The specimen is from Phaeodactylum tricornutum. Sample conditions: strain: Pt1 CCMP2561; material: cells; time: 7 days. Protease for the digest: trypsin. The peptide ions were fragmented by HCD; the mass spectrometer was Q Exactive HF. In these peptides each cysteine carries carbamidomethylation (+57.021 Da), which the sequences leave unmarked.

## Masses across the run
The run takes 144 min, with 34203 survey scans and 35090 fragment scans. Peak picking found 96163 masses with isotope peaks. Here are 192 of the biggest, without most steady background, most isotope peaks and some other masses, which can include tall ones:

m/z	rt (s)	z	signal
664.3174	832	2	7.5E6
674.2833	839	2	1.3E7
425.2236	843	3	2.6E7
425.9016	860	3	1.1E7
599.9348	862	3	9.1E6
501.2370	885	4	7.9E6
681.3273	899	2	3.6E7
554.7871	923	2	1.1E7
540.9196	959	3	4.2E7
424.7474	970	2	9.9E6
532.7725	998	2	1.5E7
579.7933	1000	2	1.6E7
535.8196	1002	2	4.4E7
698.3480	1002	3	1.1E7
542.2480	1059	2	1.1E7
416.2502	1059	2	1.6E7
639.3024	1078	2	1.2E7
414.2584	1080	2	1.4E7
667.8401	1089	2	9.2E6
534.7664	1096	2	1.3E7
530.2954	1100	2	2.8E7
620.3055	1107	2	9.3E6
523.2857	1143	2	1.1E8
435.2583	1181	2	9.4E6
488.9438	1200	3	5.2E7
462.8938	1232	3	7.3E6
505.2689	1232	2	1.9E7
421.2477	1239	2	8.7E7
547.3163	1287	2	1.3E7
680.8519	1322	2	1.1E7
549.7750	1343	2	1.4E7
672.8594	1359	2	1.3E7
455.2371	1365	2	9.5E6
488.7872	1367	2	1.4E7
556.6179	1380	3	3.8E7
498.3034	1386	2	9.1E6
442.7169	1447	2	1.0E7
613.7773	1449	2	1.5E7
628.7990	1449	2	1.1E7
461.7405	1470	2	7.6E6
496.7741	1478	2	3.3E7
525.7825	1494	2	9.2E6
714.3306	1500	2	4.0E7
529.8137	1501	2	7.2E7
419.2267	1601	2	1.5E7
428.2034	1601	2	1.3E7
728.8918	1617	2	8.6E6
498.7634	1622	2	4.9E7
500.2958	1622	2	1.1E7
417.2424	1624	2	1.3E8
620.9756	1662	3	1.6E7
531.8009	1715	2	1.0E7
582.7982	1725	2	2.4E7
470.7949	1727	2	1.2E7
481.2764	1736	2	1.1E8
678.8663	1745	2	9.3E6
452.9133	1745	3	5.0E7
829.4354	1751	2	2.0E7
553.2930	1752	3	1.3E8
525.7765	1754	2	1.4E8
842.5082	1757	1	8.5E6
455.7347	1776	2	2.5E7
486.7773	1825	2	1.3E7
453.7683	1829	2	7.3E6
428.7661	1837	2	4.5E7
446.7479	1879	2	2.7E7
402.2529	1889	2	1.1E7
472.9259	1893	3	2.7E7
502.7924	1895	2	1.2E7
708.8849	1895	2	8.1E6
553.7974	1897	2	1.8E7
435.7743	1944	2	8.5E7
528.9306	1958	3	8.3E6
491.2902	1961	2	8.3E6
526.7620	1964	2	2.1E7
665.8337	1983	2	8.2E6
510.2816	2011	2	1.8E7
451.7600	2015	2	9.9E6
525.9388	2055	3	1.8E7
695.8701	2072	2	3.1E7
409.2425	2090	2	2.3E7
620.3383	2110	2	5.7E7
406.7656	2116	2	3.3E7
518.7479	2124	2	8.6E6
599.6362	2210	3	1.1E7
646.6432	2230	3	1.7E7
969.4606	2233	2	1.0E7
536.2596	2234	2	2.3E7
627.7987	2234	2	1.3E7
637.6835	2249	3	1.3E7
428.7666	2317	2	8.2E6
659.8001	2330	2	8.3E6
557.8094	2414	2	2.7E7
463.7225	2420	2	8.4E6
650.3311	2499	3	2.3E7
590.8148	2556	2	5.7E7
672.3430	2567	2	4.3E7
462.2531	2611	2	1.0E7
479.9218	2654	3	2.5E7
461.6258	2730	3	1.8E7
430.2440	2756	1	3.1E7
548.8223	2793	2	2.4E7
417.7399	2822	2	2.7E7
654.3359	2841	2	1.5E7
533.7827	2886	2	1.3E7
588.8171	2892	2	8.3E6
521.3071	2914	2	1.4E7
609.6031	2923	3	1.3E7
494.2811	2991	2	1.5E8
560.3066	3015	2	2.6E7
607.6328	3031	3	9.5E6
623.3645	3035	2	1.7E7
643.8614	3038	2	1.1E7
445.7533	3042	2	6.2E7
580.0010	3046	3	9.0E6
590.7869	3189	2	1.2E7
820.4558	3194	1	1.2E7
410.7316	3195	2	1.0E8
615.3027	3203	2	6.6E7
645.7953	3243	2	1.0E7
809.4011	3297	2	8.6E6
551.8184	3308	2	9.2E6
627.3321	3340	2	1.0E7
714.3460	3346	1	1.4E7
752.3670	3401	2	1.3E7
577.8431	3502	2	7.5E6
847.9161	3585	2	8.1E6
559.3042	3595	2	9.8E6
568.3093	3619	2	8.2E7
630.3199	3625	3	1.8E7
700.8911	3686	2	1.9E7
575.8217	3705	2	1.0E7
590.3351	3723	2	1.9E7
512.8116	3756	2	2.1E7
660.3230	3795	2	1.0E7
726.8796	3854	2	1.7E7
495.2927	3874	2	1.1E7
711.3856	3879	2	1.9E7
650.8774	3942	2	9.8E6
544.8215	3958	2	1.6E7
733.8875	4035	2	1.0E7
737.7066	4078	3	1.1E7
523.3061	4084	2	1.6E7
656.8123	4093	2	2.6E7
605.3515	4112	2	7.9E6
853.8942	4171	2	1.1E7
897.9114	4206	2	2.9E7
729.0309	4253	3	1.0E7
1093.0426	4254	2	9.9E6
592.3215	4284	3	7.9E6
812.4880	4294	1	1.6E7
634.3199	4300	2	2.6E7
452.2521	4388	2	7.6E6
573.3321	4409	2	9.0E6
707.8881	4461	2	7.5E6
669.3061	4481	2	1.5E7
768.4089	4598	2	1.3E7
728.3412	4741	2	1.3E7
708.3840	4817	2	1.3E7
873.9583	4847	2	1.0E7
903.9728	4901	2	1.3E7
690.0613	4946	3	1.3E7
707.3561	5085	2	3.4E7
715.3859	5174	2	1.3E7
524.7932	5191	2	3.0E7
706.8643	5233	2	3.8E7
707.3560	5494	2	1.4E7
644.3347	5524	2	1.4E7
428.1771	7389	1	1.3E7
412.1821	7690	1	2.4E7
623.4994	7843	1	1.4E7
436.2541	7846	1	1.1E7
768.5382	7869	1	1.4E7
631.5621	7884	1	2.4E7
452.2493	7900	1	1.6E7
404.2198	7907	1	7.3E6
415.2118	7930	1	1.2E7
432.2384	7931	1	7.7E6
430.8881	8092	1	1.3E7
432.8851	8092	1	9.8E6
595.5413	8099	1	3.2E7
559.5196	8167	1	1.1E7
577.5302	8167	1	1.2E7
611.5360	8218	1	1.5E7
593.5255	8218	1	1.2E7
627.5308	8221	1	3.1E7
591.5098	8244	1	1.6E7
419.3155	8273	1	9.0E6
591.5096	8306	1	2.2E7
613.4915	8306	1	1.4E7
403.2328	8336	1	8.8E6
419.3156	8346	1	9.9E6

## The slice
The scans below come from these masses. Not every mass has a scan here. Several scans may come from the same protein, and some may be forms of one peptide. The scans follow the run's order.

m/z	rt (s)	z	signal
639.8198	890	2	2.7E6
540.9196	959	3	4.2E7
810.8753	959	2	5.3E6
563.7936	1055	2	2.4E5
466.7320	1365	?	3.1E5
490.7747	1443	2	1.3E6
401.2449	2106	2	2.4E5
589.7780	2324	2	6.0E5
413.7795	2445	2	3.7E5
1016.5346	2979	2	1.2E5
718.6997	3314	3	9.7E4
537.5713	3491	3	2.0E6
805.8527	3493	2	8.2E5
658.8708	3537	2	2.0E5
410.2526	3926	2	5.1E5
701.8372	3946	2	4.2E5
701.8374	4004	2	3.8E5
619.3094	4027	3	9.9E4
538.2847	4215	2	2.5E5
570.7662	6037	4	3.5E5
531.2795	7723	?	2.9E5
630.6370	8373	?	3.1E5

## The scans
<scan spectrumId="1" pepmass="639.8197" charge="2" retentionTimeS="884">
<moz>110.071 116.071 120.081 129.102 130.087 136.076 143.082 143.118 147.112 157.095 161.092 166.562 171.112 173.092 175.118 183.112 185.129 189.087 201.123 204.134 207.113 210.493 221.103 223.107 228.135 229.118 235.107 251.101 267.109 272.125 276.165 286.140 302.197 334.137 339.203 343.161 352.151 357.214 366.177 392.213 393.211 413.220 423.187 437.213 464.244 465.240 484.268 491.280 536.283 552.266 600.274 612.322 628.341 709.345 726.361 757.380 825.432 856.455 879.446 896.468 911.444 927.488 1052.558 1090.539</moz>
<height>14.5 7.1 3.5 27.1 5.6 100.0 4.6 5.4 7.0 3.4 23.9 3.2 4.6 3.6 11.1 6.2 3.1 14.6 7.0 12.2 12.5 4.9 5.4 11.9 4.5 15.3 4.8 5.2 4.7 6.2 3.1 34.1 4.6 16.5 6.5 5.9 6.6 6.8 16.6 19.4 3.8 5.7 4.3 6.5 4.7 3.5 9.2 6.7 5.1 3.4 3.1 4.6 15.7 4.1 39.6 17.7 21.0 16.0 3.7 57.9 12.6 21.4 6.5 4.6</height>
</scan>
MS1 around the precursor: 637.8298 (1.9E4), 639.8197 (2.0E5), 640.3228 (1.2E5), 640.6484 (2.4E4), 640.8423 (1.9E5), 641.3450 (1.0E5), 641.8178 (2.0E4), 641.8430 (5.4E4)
Peak labels:
y1 +K	147.112
y9	927.488
y9++	464.244
y10 +Y	1090.539
b2 +ST	189.087
b3 +Y	352.151
y1-H2O	129.102
y1-NH3	130.087
b3-H2O	334.137
a2	161.092
imm Y	136.076
Best match: STYPPGTADNKK [long shot]
From: Uncharacterized protein (PHATRDRAFT_bd1291, B7S3Y8), if the peptide is right

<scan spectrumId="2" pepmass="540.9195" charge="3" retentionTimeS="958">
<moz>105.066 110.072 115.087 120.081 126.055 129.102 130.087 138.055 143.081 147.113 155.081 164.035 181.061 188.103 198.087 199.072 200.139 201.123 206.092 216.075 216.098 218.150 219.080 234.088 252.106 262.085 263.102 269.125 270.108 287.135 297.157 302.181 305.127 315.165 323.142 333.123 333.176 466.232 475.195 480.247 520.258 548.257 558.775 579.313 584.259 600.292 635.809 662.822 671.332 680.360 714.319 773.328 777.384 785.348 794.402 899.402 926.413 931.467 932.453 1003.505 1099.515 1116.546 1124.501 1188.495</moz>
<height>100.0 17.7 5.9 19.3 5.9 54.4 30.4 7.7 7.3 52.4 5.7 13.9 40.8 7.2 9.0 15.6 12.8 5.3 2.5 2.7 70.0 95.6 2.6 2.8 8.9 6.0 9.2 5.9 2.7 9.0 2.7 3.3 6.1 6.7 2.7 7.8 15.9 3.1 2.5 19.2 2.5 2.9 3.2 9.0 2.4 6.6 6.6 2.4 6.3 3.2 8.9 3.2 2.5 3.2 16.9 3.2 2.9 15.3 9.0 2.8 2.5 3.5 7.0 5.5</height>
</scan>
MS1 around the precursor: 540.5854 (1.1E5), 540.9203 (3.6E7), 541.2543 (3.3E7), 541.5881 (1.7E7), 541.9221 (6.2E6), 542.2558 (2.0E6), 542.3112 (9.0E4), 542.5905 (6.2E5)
Peak labels:
y1 +K	147.113
y2 +A	218.150
y3 +D	333.176
y4 +F	480.247
y5 +V	579.313
y6 +T	680.360
y7 +N	794.402
y8 +H	931.467
y8++	466.232
y10 +NA	1116.546
y10++	558.775
b2 +SQ	216.098
b3 +A	287.135
y1-H2O	129.102
y1-NH3	130.087
y2-H2O	200.139
y2-NH3	201.123
y3-H2O	315.165
y7-NH3	777.384
y10-NH3	1099.515
b2-H2O	198.087
b2-NH3	199.072
b3-H2O	269.125
b3-NH3	270.108
a2	188.103
internal AA-CO	115.087
internal AA	143.081
internal AM[+15.9949]	219.080
internal M[+15.9949]N-CO	234.088
internal M[+15.9949]N	262.085
internal FD	263.102
internal AM[+15.9949]N	333.123
imm H	110.072
imm F	120.081
Best match: SQAAM[+15.9949]NAHNTVFDAK [near certain]
From: Protein heat shock protein Hsp70 (HSP70A, B7FQ84)

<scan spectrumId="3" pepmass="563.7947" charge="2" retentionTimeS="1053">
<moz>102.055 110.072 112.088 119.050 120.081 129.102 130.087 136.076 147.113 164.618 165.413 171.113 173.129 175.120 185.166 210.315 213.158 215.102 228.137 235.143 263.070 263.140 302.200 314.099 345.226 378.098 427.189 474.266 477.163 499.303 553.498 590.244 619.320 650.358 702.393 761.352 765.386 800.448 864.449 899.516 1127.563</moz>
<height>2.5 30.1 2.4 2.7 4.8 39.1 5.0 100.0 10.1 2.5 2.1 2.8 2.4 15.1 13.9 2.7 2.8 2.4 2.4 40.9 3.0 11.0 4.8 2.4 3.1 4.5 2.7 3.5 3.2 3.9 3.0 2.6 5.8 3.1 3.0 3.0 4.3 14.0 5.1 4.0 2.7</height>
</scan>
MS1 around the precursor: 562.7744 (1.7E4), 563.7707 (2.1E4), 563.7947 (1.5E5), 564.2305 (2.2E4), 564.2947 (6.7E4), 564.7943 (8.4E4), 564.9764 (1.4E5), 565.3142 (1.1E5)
Peak labels:
y1 +K	147.113
y5	650.358
y6 +D	765.386
y7 +V	864.449
b2 +YV	263.140
y1-H2O	129.102
y1-NH3	130.087
y7-CH4SO	800.448
y8-CH4SO	899.516
a2	235.143
internal VD	215.102
internal DM[+15.9949]	263.070
internal DM[+15.9949]D	378.098
internal VDM[+15.9949]D	477.163
imm Y	136.076
Best match: YVVDM[+15.9949]DLKK [near certain]
From: KOW domain-containing protein (PHATRDRAFT_17846, B7FQQ4)

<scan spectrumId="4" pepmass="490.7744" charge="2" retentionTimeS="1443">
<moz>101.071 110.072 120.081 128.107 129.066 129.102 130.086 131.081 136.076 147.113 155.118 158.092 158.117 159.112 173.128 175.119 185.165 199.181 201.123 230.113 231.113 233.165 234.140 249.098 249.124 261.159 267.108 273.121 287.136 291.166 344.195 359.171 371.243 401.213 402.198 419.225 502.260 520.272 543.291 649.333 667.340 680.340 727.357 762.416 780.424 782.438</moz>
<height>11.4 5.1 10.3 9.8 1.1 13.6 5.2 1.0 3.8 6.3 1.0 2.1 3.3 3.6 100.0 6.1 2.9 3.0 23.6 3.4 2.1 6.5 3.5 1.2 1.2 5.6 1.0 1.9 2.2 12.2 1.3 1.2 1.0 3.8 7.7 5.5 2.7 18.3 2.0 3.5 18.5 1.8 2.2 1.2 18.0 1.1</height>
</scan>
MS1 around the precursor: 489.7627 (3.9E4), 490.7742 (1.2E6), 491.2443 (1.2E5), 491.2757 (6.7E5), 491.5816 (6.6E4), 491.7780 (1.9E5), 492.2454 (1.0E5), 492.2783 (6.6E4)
Peak labels:
y1 +K	147.113
y3 +GS	291.166
y4 +Q	419.225
y5 +T	520.272
y6 +F	667.340
y7 +I	780.424
b2 +TV	201.123
y1-H2O	129.102
y1-NH3	130.086
y4-H2O	401.213
y4-NH3	402.198
y5-H2O	502.260
y6-H2O	649.333
y7-H2O	762.416
a2	173.128
internal TQ	230.113
internal FT-H2O	231.113
internal IF-CO	233.165
internal FT	249.124
internal IF	261.159
internal QGS	273.121
internal TQG	287.136
imm Q	101.071
imm F	120.081
Best match: TVIFTQGSK [near certain]
From: Adenosine kinase (PHATRDRAFT_51242, B7GCE4)

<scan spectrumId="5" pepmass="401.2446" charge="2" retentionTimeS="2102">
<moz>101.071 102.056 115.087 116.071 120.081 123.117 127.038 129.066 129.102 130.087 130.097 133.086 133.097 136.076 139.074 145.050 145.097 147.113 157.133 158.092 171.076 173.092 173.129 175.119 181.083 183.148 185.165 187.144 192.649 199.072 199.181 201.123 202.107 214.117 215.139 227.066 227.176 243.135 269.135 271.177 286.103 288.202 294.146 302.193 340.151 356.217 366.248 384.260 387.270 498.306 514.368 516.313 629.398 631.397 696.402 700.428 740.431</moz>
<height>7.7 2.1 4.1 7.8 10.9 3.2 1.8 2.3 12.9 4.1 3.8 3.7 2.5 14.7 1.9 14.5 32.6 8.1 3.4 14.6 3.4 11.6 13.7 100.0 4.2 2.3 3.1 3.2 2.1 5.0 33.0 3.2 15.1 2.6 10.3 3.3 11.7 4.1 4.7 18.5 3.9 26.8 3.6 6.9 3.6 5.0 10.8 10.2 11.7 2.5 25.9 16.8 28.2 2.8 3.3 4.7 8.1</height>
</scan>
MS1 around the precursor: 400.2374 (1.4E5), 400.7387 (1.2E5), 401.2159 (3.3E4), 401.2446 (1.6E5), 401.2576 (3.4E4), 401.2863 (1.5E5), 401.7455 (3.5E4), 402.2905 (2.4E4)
Peak labels:
y1 +R	175.119
y3 +LV	387.270
y4 +E	516.313
y5 +L	629.398
y6 +A	700.428
b2 +TA	173.092
y1-NH3	158.092
y4-H2O	498.306
a2	145.097
internal LEL	356.217
imm E	102.056
Best match: TALELVR [near certain]
From: FAD dependent oxidoreductase domain-containing protein (PHATRDRAFT_43271, B7FR71)

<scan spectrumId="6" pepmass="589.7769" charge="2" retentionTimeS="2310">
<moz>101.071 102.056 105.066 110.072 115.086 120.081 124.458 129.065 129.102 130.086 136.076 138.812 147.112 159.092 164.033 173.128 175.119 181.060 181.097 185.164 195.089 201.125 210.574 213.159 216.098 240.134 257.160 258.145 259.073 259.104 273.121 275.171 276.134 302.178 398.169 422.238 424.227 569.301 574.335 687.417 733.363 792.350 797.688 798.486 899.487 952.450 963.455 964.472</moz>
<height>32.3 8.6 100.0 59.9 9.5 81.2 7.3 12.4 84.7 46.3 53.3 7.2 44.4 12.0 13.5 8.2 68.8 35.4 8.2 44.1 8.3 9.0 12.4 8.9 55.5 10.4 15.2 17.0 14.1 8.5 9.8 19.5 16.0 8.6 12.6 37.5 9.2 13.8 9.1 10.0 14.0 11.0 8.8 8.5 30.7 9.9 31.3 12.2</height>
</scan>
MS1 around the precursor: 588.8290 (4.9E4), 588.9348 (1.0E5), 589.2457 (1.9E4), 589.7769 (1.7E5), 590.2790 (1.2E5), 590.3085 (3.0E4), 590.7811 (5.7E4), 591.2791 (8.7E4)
Peak labels:
y1 +K	147.112
y2 +Q	275.171
y3 +F	422.238
y8	963.455
b2 +SQ	216.098
b3 +G	273.121
y1-H2O	129.102
y1-NH3	130.086
y2-H2O	257.160
y2-NH3	258.145
internal SYF	398.169
imm Q	101.071
imm F	120.081
imm Y	136.076
Best match: SQGSSYFFQK [near certain]
From: KOW domain-containing protein (PHATRDRAFT_17846, B7FQQ4)

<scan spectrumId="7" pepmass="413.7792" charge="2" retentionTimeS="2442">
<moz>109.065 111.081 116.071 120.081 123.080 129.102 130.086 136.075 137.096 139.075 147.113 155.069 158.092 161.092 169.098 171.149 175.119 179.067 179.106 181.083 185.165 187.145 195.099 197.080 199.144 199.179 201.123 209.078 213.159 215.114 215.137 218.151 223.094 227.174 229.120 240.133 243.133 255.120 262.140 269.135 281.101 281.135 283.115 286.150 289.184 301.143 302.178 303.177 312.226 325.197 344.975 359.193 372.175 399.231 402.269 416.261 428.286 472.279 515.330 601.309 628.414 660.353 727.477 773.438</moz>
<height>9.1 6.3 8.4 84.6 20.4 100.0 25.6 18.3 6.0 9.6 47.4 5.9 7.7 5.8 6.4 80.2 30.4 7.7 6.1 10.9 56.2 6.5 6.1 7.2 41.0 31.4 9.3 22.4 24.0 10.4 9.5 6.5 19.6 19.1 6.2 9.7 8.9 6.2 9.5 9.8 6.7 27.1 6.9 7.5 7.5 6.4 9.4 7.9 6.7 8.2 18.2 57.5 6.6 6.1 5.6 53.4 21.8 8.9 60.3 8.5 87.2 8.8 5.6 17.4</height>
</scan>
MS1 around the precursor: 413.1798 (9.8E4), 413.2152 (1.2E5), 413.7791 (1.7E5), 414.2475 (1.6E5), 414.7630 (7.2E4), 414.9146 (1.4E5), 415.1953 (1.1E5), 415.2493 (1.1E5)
Peak labels:
y1 +R	175.119
y3 +AG	303.177
y4 +L	416.261
y5 +V	515.330
y6 +I	628.414
y7 +V	727.477
b2 +VV	199.144
b3 +I	312.226
y1-NH3	158.092
y2-NH3	215.114
y3-NH3	286.150
y4-NH3	399.231
a2	171.149
Best match: VVIVLAGR [near certain]
From: KOW domain-containing protein (PHATRDRAFT_17846, B7FQQ4)

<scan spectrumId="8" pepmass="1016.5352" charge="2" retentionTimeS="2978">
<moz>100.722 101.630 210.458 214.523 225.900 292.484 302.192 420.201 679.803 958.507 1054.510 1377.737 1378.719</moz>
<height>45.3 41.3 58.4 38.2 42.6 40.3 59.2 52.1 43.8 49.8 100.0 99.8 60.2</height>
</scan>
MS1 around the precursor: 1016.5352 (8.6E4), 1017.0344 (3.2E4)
Peak labels:
y4	420.201
y9	1054.510
y12 +PII	1377.737
Best match: VVSGPGGTPIIEVDYKGESK [toss-up]
From: Protein heat shock protein Hsp70 (HSP70A, B7FQ84), if the peptide is right

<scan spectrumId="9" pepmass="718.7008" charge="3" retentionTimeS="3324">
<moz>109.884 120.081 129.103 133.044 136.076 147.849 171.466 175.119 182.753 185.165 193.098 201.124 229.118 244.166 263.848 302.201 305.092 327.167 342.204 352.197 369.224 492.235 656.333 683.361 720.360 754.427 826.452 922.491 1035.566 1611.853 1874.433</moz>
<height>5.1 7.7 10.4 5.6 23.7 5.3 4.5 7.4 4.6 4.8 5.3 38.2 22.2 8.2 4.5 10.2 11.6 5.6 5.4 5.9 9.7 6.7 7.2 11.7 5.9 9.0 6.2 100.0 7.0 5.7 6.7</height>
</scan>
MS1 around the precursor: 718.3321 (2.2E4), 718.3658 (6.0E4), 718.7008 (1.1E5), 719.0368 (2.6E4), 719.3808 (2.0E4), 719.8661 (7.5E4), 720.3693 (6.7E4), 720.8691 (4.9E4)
Peak labels: none made
Best match: none found

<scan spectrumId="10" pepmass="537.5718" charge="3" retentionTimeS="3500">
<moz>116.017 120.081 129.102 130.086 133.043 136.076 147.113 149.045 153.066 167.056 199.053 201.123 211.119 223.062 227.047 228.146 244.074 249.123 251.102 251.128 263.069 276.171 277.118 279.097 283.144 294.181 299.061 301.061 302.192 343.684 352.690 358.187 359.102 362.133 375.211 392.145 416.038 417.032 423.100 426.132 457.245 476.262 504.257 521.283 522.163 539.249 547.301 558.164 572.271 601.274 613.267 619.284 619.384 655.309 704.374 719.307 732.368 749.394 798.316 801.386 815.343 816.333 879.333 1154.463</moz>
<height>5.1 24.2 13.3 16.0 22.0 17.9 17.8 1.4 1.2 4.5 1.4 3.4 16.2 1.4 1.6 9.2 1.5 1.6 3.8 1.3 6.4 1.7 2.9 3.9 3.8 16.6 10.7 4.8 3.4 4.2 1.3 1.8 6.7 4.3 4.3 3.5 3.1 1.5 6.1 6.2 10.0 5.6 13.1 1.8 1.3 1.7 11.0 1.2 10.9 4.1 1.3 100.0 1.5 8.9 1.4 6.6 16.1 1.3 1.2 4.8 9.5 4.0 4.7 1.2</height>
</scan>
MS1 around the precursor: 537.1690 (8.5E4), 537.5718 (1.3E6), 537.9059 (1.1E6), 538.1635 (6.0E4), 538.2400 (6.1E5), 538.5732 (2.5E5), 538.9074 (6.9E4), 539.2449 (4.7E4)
Peak labels:
y1 +K	147.113
y2 +F	294.181
y3 +Y	457.245
y4 +D	572.271
y5 +M[+15.9949]	719.307
y6 +C	879.333
b2 +AR	228.146
b3 +F	375.211
b4 +E	504.257
b5 +D	619.284
b6 +L	732.368
b9 +CM[+15.9949]D	1154.463
y1-H2O	129.102
y1-NH3	130.086
y2-H2O	276.171
y5-CH4SO	655.309
y6-CH4SO	815.343
b2-NH3	211.119
b3-NH3	358.187
b5-H2O	601.274
a4	476.262
a6	704.374
internal FE-CO	249.123
internal DY-CO	251.102
internal M[+15.9949]D	263.069
internal FE	277.118
internal DY	279.097
internal FED	392.145
internal CM[+15.9949]D	423.100
internal M[+15.9949]DY	426.132
imm F	120.081
imm C(cam)	133.043
imm Y	136.076
Best match: ARFEDLCM[+15.9949]DYFK [near certain]
From: Protein heat shock protein Hsp70 (HSP70A, B7FQ84)

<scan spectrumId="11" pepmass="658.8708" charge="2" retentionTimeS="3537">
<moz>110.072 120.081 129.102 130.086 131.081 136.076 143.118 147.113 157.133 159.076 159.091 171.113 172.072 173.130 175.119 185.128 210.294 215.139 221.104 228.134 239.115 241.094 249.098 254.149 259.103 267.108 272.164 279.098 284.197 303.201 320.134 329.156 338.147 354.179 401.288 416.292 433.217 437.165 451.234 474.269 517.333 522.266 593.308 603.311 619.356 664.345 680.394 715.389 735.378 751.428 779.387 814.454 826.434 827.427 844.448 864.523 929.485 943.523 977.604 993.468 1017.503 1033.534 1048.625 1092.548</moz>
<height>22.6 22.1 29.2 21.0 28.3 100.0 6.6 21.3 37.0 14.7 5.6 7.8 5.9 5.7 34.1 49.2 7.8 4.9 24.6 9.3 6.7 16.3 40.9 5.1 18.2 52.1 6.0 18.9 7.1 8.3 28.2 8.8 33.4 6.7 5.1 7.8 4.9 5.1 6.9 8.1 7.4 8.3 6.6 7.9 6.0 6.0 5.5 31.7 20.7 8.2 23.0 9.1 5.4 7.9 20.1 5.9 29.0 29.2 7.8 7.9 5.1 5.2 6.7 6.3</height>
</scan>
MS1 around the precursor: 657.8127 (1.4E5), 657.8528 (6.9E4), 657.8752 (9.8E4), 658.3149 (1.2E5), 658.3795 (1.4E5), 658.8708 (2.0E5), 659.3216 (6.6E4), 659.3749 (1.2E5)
Peak labels:
y1 +K	147.113
y4 +NNF	522.266
y5 +A	593.308
y6 +A	664.345
y7 +A	735.378
y10 +ANL	1033.534
b2 +AL	185.128
b3 +V	284.197
y1-H2O	129.102
y1-NH3	130.086
a2	157.133
imm F	120.081
Best match: ALVANLAAANNFK [near certain]
From: Adenosine kinase (PHATRDRAFT_51242, B7GCE4)

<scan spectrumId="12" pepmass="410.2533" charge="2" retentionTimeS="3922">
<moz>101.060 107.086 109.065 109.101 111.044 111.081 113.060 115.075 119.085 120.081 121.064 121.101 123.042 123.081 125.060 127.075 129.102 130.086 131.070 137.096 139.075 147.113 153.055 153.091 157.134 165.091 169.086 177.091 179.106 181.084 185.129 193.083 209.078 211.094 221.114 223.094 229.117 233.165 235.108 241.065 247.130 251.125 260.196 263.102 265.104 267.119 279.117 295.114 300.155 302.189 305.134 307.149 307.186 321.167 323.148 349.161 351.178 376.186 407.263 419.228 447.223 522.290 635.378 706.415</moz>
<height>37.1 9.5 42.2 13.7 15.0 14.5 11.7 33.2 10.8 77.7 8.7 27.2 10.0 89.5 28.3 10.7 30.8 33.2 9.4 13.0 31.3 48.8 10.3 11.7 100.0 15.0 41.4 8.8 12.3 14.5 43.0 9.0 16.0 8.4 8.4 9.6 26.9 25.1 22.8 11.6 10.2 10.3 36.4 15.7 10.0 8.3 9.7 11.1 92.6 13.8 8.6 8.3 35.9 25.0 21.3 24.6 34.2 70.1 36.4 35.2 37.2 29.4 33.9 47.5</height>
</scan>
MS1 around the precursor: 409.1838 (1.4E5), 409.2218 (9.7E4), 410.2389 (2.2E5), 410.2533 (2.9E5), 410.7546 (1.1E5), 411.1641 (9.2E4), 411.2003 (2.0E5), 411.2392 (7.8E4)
Peak labels:
y1 +K	147.113
y2 +I	260.196
y3 +F	407.263
y4 +D	522.290
y5 +I	635.378
y6 +A	706.415
b2 +IA	185.129
y1-H2O	129.102
y1-NH3	130.086
a2	157.134
internal AID	300.155
internal IDF	376.186
internal AIDF	447.223
imm F	120.081
Best match: IAIDFIK [very likely]
From: MI domain-containing protein (PHATRDRAFT_47943, B7G5G1)

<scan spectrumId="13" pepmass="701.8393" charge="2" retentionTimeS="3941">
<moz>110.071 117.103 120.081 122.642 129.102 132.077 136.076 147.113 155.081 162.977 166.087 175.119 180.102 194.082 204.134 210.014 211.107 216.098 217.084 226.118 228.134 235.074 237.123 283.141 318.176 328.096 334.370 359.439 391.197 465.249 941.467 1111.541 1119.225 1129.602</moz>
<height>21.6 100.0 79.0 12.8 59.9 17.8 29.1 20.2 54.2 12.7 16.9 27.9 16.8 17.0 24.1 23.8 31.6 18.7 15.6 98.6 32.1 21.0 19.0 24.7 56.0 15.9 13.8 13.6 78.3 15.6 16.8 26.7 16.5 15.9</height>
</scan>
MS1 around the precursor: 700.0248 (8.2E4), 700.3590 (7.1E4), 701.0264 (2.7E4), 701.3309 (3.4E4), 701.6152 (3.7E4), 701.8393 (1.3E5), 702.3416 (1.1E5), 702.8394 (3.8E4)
Peak labels:
y1 +K	147.113
y2 +G	204.134
y3 +N	318.176
y4 +F	465.249
y8	941.467
b2 +VQ	228.134
y1-H2O	129.102
y10-CH4SO	1111.541
b2-NH3	211.107
imm F	120.081
Best match: VQSM[+15.9949]LSEFFNGK [near certain]
From: Protein heat shock protein Hsp70 (HSP70A, B7FQ84)

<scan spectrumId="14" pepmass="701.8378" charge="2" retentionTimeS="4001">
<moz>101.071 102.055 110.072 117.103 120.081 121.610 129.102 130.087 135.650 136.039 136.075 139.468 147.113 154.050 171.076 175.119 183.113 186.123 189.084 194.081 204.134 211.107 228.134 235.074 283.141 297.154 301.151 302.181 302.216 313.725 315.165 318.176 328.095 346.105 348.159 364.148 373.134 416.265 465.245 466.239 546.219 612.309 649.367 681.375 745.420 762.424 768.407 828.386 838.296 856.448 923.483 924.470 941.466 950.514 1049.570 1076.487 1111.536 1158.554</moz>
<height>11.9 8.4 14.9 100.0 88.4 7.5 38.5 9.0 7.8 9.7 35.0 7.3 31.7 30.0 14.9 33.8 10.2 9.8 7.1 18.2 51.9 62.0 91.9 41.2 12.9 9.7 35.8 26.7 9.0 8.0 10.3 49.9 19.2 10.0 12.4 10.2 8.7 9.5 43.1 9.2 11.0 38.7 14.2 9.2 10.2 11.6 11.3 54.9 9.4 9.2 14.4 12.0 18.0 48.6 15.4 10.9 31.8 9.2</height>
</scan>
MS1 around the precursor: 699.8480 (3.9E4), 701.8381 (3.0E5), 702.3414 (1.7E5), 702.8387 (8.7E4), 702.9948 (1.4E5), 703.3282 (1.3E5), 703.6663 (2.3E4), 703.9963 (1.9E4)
Same precursor as scan 13. Recurring here: scan 13's b2, y1, y2, y3, y4 and y8.
Peak labels:
y1 +K	147.113
y2 +G	204.134
y3 +N	318.176
y4 +F	465.245
y5 +F	612.309
y7 +SE	828.386
y8 +L	941.466
b2 +VQ	228.134
b3 +S	315.165
y1-H2O	129.102
y1-NH3	130.087
y2-H2O	186.123
y3-NH3	301.151
y10-CH4SO	1111.536
b2-NH3	211.107
b3-H2O	297.154
internal SM[+15.9949]	235.074
internal SM[+15.9949]L	348.159
internal SEF	364.148
imm Q	101.071
imm E	102.055
imm F	120.081
Best match: VQSM[+15.9949]LSEFFNGK [near certain]
From: Protein heat shock protein Hsp70 (HSP70A, B7FQ84)

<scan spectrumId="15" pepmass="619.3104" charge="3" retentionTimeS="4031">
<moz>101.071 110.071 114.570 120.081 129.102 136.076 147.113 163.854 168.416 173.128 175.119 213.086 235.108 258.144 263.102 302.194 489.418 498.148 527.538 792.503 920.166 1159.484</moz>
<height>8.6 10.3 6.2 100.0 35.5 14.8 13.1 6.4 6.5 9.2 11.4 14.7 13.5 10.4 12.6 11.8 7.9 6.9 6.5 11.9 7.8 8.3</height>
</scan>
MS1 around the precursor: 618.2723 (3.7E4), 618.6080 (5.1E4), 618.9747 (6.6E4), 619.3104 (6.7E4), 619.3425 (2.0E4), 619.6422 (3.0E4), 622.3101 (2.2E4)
Peak labels: none made
Best match: unidentified

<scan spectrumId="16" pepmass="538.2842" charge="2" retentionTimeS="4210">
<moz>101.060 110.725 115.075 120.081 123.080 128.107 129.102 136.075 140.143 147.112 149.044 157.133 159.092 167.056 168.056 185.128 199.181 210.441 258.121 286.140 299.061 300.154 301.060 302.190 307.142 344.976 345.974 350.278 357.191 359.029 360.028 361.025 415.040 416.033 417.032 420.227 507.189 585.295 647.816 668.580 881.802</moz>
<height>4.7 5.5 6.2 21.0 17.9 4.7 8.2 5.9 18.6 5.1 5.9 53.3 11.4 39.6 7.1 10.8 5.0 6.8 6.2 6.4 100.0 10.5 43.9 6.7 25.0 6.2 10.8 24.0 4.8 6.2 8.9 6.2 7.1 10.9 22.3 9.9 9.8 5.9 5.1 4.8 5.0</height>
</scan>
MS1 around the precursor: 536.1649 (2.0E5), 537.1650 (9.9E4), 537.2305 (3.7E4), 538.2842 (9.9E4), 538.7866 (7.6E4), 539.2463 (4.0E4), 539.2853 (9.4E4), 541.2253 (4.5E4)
Peak labels:
y1 +K	147.112
y2 +C	307.142
y3 +L	420.227
b2 +AI	185.128
b3 +D	300.154
y1-H2O	129.102
a2	157.133
internal DVA	286.140
internal VAW	357.191
imm W	159.092
Best match: AIDVAWLCK [near certain]
From: MI domain-containing protein (PHATRDRAFT_47943, B7G5G1)

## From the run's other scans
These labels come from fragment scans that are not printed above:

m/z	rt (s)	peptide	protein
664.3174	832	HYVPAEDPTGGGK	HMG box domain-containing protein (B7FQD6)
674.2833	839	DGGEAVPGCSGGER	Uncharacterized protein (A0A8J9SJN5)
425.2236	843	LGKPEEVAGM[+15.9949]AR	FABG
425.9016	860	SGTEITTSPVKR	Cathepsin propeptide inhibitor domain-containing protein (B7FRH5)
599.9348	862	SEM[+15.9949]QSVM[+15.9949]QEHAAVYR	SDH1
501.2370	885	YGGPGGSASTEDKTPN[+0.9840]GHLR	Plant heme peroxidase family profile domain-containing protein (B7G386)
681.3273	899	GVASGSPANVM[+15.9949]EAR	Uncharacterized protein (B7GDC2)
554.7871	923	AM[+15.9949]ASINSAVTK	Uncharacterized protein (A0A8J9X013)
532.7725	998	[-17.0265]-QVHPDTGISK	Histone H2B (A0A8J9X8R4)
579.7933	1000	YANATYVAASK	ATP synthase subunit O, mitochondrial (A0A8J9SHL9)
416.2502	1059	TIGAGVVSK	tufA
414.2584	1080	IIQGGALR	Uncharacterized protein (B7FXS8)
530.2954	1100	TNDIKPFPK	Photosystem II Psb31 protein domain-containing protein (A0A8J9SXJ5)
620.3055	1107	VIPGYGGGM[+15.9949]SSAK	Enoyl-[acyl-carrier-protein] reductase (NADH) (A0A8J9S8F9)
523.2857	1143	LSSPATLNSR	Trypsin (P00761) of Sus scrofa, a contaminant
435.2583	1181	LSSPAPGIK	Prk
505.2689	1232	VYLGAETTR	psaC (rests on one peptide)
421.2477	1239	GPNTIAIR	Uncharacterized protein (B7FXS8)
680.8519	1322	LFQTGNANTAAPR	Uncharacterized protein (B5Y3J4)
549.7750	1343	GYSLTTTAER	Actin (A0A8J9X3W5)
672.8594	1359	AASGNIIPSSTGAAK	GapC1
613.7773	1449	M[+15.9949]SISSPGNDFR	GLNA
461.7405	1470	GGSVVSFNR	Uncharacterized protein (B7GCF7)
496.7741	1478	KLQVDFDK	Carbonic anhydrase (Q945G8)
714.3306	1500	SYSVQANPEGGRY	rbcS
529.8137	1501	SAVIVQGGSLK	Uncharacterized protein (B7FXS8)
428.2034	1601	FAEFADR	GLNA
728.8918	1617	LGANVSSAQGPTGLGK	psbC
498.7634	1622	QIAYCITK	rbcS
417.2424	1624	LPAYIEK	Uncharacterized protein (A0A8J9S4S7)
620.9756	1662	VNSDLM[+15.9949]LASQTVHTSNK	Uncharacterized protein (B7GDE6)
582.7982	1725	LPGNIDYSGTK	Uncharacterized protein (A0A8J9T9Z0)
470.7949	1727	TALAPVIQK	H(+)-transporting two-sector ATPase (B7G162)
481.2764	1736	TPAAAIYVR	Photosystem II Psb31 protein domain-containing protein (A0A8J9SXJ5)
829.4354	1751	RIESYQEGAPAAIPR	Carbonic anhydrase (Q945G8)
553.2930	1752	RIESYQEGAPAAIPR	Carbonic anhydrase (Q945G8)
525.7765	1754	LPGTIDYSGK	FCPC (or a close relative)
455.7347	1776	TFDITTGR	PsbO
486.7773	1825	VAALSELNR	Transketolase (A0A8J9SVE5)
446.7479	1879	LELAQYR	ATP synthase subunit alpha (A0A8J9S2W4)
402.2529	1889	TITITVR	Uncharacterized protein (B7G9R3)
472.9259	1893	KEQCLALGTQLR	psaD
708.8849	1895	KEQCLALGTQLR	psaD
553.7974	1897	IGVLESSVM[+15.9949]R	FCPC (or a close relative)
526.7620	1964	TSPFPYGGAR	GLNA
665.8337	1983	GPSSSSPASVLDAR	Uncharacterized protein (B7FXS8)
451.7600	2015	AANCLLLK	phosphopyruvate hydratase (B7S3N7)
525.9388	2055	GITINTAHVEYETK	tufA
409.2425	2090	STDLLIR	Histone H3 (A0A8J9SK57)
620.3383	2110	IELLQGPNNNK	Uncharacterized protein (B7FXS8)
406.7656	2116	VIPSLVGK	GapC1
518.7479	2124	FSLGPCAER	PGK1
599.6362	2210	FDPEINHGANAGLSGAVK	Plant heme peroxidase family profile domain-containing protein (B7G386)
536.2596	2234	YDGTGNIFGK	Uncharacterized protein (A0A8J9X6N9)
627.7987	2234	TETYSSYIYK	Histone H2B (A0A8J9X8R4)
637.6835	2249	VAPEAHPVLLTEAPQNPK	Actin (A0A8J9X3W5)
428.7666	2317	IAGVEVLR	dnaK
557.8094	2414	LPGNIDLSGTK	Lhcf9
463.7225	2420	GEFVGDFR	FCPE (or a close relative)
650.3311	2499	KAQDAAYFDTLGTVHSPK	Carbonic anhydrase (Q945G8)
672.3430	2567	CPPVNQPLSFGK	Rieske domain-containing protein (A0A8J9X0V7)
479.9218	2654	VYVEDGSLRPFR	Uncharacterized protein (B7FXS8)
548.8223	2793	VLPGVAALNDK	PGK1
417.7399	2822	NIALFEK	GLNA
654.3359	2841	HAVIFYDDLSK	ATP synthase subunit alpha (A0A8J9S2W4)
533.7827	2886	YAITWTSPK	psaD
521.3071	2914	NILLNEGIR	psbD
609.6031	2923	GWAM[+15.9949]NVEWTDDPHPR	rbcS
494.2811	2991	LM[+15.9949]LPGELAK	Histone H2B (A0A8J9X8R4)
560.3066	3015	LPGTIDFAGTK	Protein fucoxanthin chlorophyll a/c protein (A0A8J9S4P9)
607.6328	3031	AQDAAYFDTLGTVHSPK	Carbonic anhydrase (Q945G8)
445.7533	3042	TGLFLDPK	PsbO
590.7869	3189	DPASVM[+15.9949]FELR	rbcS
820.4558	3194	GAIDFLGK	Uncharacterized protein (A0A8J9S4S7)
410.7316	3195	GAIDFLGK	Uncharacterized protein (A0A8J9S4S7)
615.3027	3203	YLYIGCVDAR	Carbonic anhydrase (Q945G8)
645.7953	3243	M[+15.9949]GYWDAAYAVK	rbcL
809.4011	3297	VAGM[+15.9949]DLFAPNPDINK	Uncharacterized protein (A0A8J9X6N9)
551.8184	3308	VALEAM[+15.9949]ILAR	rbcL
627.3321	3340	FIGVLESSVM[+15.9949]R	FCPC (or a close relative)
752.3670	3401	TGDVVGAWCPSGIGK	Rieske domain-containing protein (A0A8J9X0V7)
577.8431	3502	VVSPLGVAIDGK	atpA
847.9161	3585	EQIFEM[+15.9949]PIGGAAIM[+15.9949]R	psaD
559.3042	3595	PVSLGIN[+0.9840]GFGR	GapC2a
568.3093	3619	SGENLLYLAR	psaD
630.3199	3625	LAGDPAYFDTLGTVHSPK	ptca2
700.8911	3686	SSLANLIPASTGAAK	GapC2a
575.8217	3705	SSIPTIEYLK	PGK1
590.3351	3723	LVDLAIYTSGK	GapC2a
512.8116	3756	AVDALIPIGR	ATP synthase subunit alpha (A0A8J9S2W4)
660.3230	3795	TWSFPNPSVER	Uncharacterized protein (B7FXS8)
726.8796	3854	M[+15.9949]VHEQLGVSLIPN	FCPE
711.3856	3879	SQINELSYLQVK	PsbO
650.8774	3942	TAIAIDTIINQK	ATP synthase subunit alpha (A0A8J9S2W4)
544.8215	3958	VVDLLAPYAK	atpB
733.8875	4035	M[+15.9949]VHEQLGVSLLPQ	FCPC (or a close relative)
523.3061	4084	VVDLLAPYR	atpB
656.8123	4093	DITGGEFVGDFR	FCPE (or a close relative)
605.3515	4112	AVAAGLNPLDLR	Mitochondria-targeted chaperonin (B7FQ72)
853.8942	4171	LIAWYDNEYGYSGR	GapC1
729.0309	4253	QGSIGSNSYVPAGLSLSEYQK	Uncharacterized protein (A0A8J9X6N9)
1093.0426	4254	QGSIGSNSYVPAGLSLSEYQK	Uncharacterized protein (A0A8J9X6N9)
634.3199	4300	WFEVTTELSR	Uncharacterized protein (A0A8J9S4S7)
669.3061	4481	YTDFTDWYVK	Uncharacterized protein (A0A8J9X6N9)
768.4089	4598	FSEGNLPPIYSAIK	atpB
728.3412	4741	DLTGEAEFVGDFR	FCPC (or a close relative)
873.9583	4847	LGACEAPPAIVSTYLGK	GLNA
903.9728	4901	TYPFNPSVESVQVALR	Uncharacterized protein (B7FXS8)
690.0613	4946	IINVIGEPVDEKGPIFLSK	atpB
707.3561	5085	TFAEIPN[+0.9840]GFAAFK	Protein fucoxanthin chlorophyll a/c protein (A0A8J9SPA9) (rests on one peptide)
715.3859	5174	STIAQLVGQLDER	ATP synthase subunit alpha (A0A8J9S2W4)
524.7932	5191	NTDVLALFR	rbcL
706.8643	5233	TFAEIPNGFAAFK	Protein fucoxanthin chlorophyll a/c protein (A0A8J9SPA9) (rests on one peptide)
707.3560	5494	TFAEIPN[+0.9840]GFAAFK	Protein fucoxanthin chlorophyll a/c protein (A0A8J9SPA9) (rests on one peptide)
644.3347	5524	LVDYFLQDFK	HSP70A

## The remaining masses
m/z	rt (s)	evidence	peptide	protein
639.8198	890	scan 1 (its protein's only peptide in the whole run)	STYPPGTADNKK (only a guess)	Uncharacterized protein (B7S3Y8), if the peptide is right (rests on one peptide)
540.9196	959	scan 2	SQAAM[+15.9949]NAHNTVFDAK	HSP70A
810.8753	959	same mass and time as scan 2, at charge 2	SQAAM[+15.9949]NAHNTVFDAK	HSP70A
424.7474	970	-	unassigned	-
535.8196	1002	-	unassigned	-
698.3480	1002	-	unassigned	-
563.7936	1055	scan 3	YVVDM[+15.9949]DLKK	KOW domain-containing protein (B7FQQ4)
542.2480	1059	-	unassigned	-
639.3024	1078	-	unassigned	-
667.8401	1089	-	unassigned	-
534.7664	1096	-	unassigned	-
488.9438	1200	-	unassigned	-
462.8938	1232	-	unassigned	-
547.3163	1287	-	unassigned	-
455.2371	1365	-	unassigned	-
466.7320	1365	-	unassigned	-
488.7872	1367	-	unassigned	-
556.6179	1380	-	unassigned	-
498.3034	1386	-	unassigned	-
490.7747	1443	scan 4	TVIFTQGSK	Adenosine kinase (B7GCE4)
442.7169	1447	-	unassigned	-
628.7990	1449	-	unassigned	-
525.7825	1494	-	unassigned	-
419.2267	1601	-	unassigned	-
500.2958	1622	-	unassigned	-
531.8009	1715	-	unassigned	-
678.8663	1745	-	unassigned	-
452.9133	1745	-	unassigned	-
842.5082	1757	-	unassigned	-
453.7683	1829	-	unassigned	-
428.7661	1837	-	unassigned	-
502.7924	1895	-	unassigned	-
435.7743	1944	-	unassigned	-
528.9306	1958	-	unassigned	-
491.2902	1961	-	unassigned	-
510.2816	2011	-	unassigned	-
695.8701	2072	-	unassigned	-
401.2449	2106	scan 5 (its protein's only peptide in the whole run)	TALELVR	FAD dependent oxidoreductase domain-containing protein (B7FR71) (rests on one peptide)
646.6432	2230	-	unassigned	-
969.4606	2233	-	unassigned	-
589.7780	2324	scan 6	SQGSSYFFQK	KOW domain-containing protein (B7FQQ4)
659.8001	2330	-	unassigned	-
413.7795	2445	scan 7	VVIVLAGR	KOW domain-containing protein (B7FQQ4)
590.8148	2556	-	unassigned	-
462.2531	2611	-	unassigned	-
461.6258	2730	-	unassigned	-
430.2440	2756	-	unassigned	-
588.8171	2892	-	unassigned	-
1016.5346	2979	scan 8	VVSGPGGTPIIEVDYKGESK (uncertain)	HSP70A, if the peptide is right
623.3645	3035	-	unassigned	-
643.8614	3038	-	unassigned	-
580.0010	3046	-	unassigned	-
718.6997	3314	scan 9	unassigned	-
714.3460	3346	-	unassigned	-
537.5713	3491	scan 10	ARFEDLCM[+15.9949]DYFK	HSP70A
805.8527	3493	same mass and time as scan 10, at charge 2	ARFEDLCM[+15.9949]DYFK	HSP70A
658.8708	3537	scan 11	ALVANLAAANNFK	Adenosine kinase (B7GCE4)
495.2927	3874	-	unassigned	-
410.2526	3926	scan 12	IAIDFIK	MI domain-containing protein (B7G5G1)
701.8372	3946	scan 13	VQSM[+15.9949]LSEFFNGK	HSP70A
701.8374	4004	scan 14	VQSM[+15.9949]LSEFFNGK	HSP70A
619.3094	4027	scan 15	unassigned	-
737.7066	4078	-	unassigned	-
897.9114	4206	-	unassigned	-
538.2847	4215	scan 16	AIDVAWLCK	MI domain-containing protein (B7G5G1)
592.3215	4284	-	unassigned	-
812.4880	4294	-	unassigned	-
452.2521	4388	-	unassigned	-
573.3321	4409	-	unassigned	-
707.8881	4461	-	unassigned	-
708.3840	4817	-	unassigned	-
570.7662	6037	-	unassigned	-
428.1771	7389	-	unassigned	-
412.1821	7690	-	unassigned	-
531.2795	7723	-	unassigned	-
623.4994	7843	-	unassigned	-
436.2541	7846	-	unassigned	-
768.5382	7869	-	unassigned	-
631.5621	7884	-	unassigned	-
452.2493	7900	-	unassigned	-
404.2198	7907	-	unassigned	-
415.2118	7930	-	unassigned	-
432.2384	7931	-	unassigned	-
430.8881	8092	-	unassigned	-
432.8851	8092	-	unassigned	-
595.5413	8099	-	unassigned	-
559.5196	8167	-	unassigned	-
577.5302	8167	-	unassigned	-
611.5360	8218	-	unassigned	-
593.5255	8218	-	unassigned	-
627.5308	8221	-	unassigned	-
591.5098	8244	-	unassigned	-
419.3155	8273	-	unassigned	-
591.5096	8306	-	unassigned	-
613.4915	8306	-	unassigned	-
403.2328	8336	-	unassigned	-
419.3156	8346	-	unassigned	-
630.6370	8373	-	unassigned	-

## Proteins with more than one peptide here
- Scans 2, 10, 13 and 14: 3 peptides of Protein heat shock protein Hsp70 (HSP70A, B7FQ84). These scans cover residues 58-72, 301-312 and 347-358 of its 653 residues. Scan 8 may belong here too.
- Scans 3, 6 and 7: 3 peptides of KOW domain-containing protein (PHATRDRAFT_17846, B7FQQ4). These scans cover residues 9-16, 85-93 and 133-142 of its 145 residues.
- Scans 4 and 11: 2 peptides of Adenosine kinase (PHATRDRAFT_51242, B7GCE4). These scans cover residues 132-144 and 257-265 of its 342 residues.
- Scans 12 and 16: 2 peptides of MI domain-containing protein (PHATRDRAFT_47943, B7G5G1). These scans cover residues 527-533 and 1095-1103 of its 1167 residues.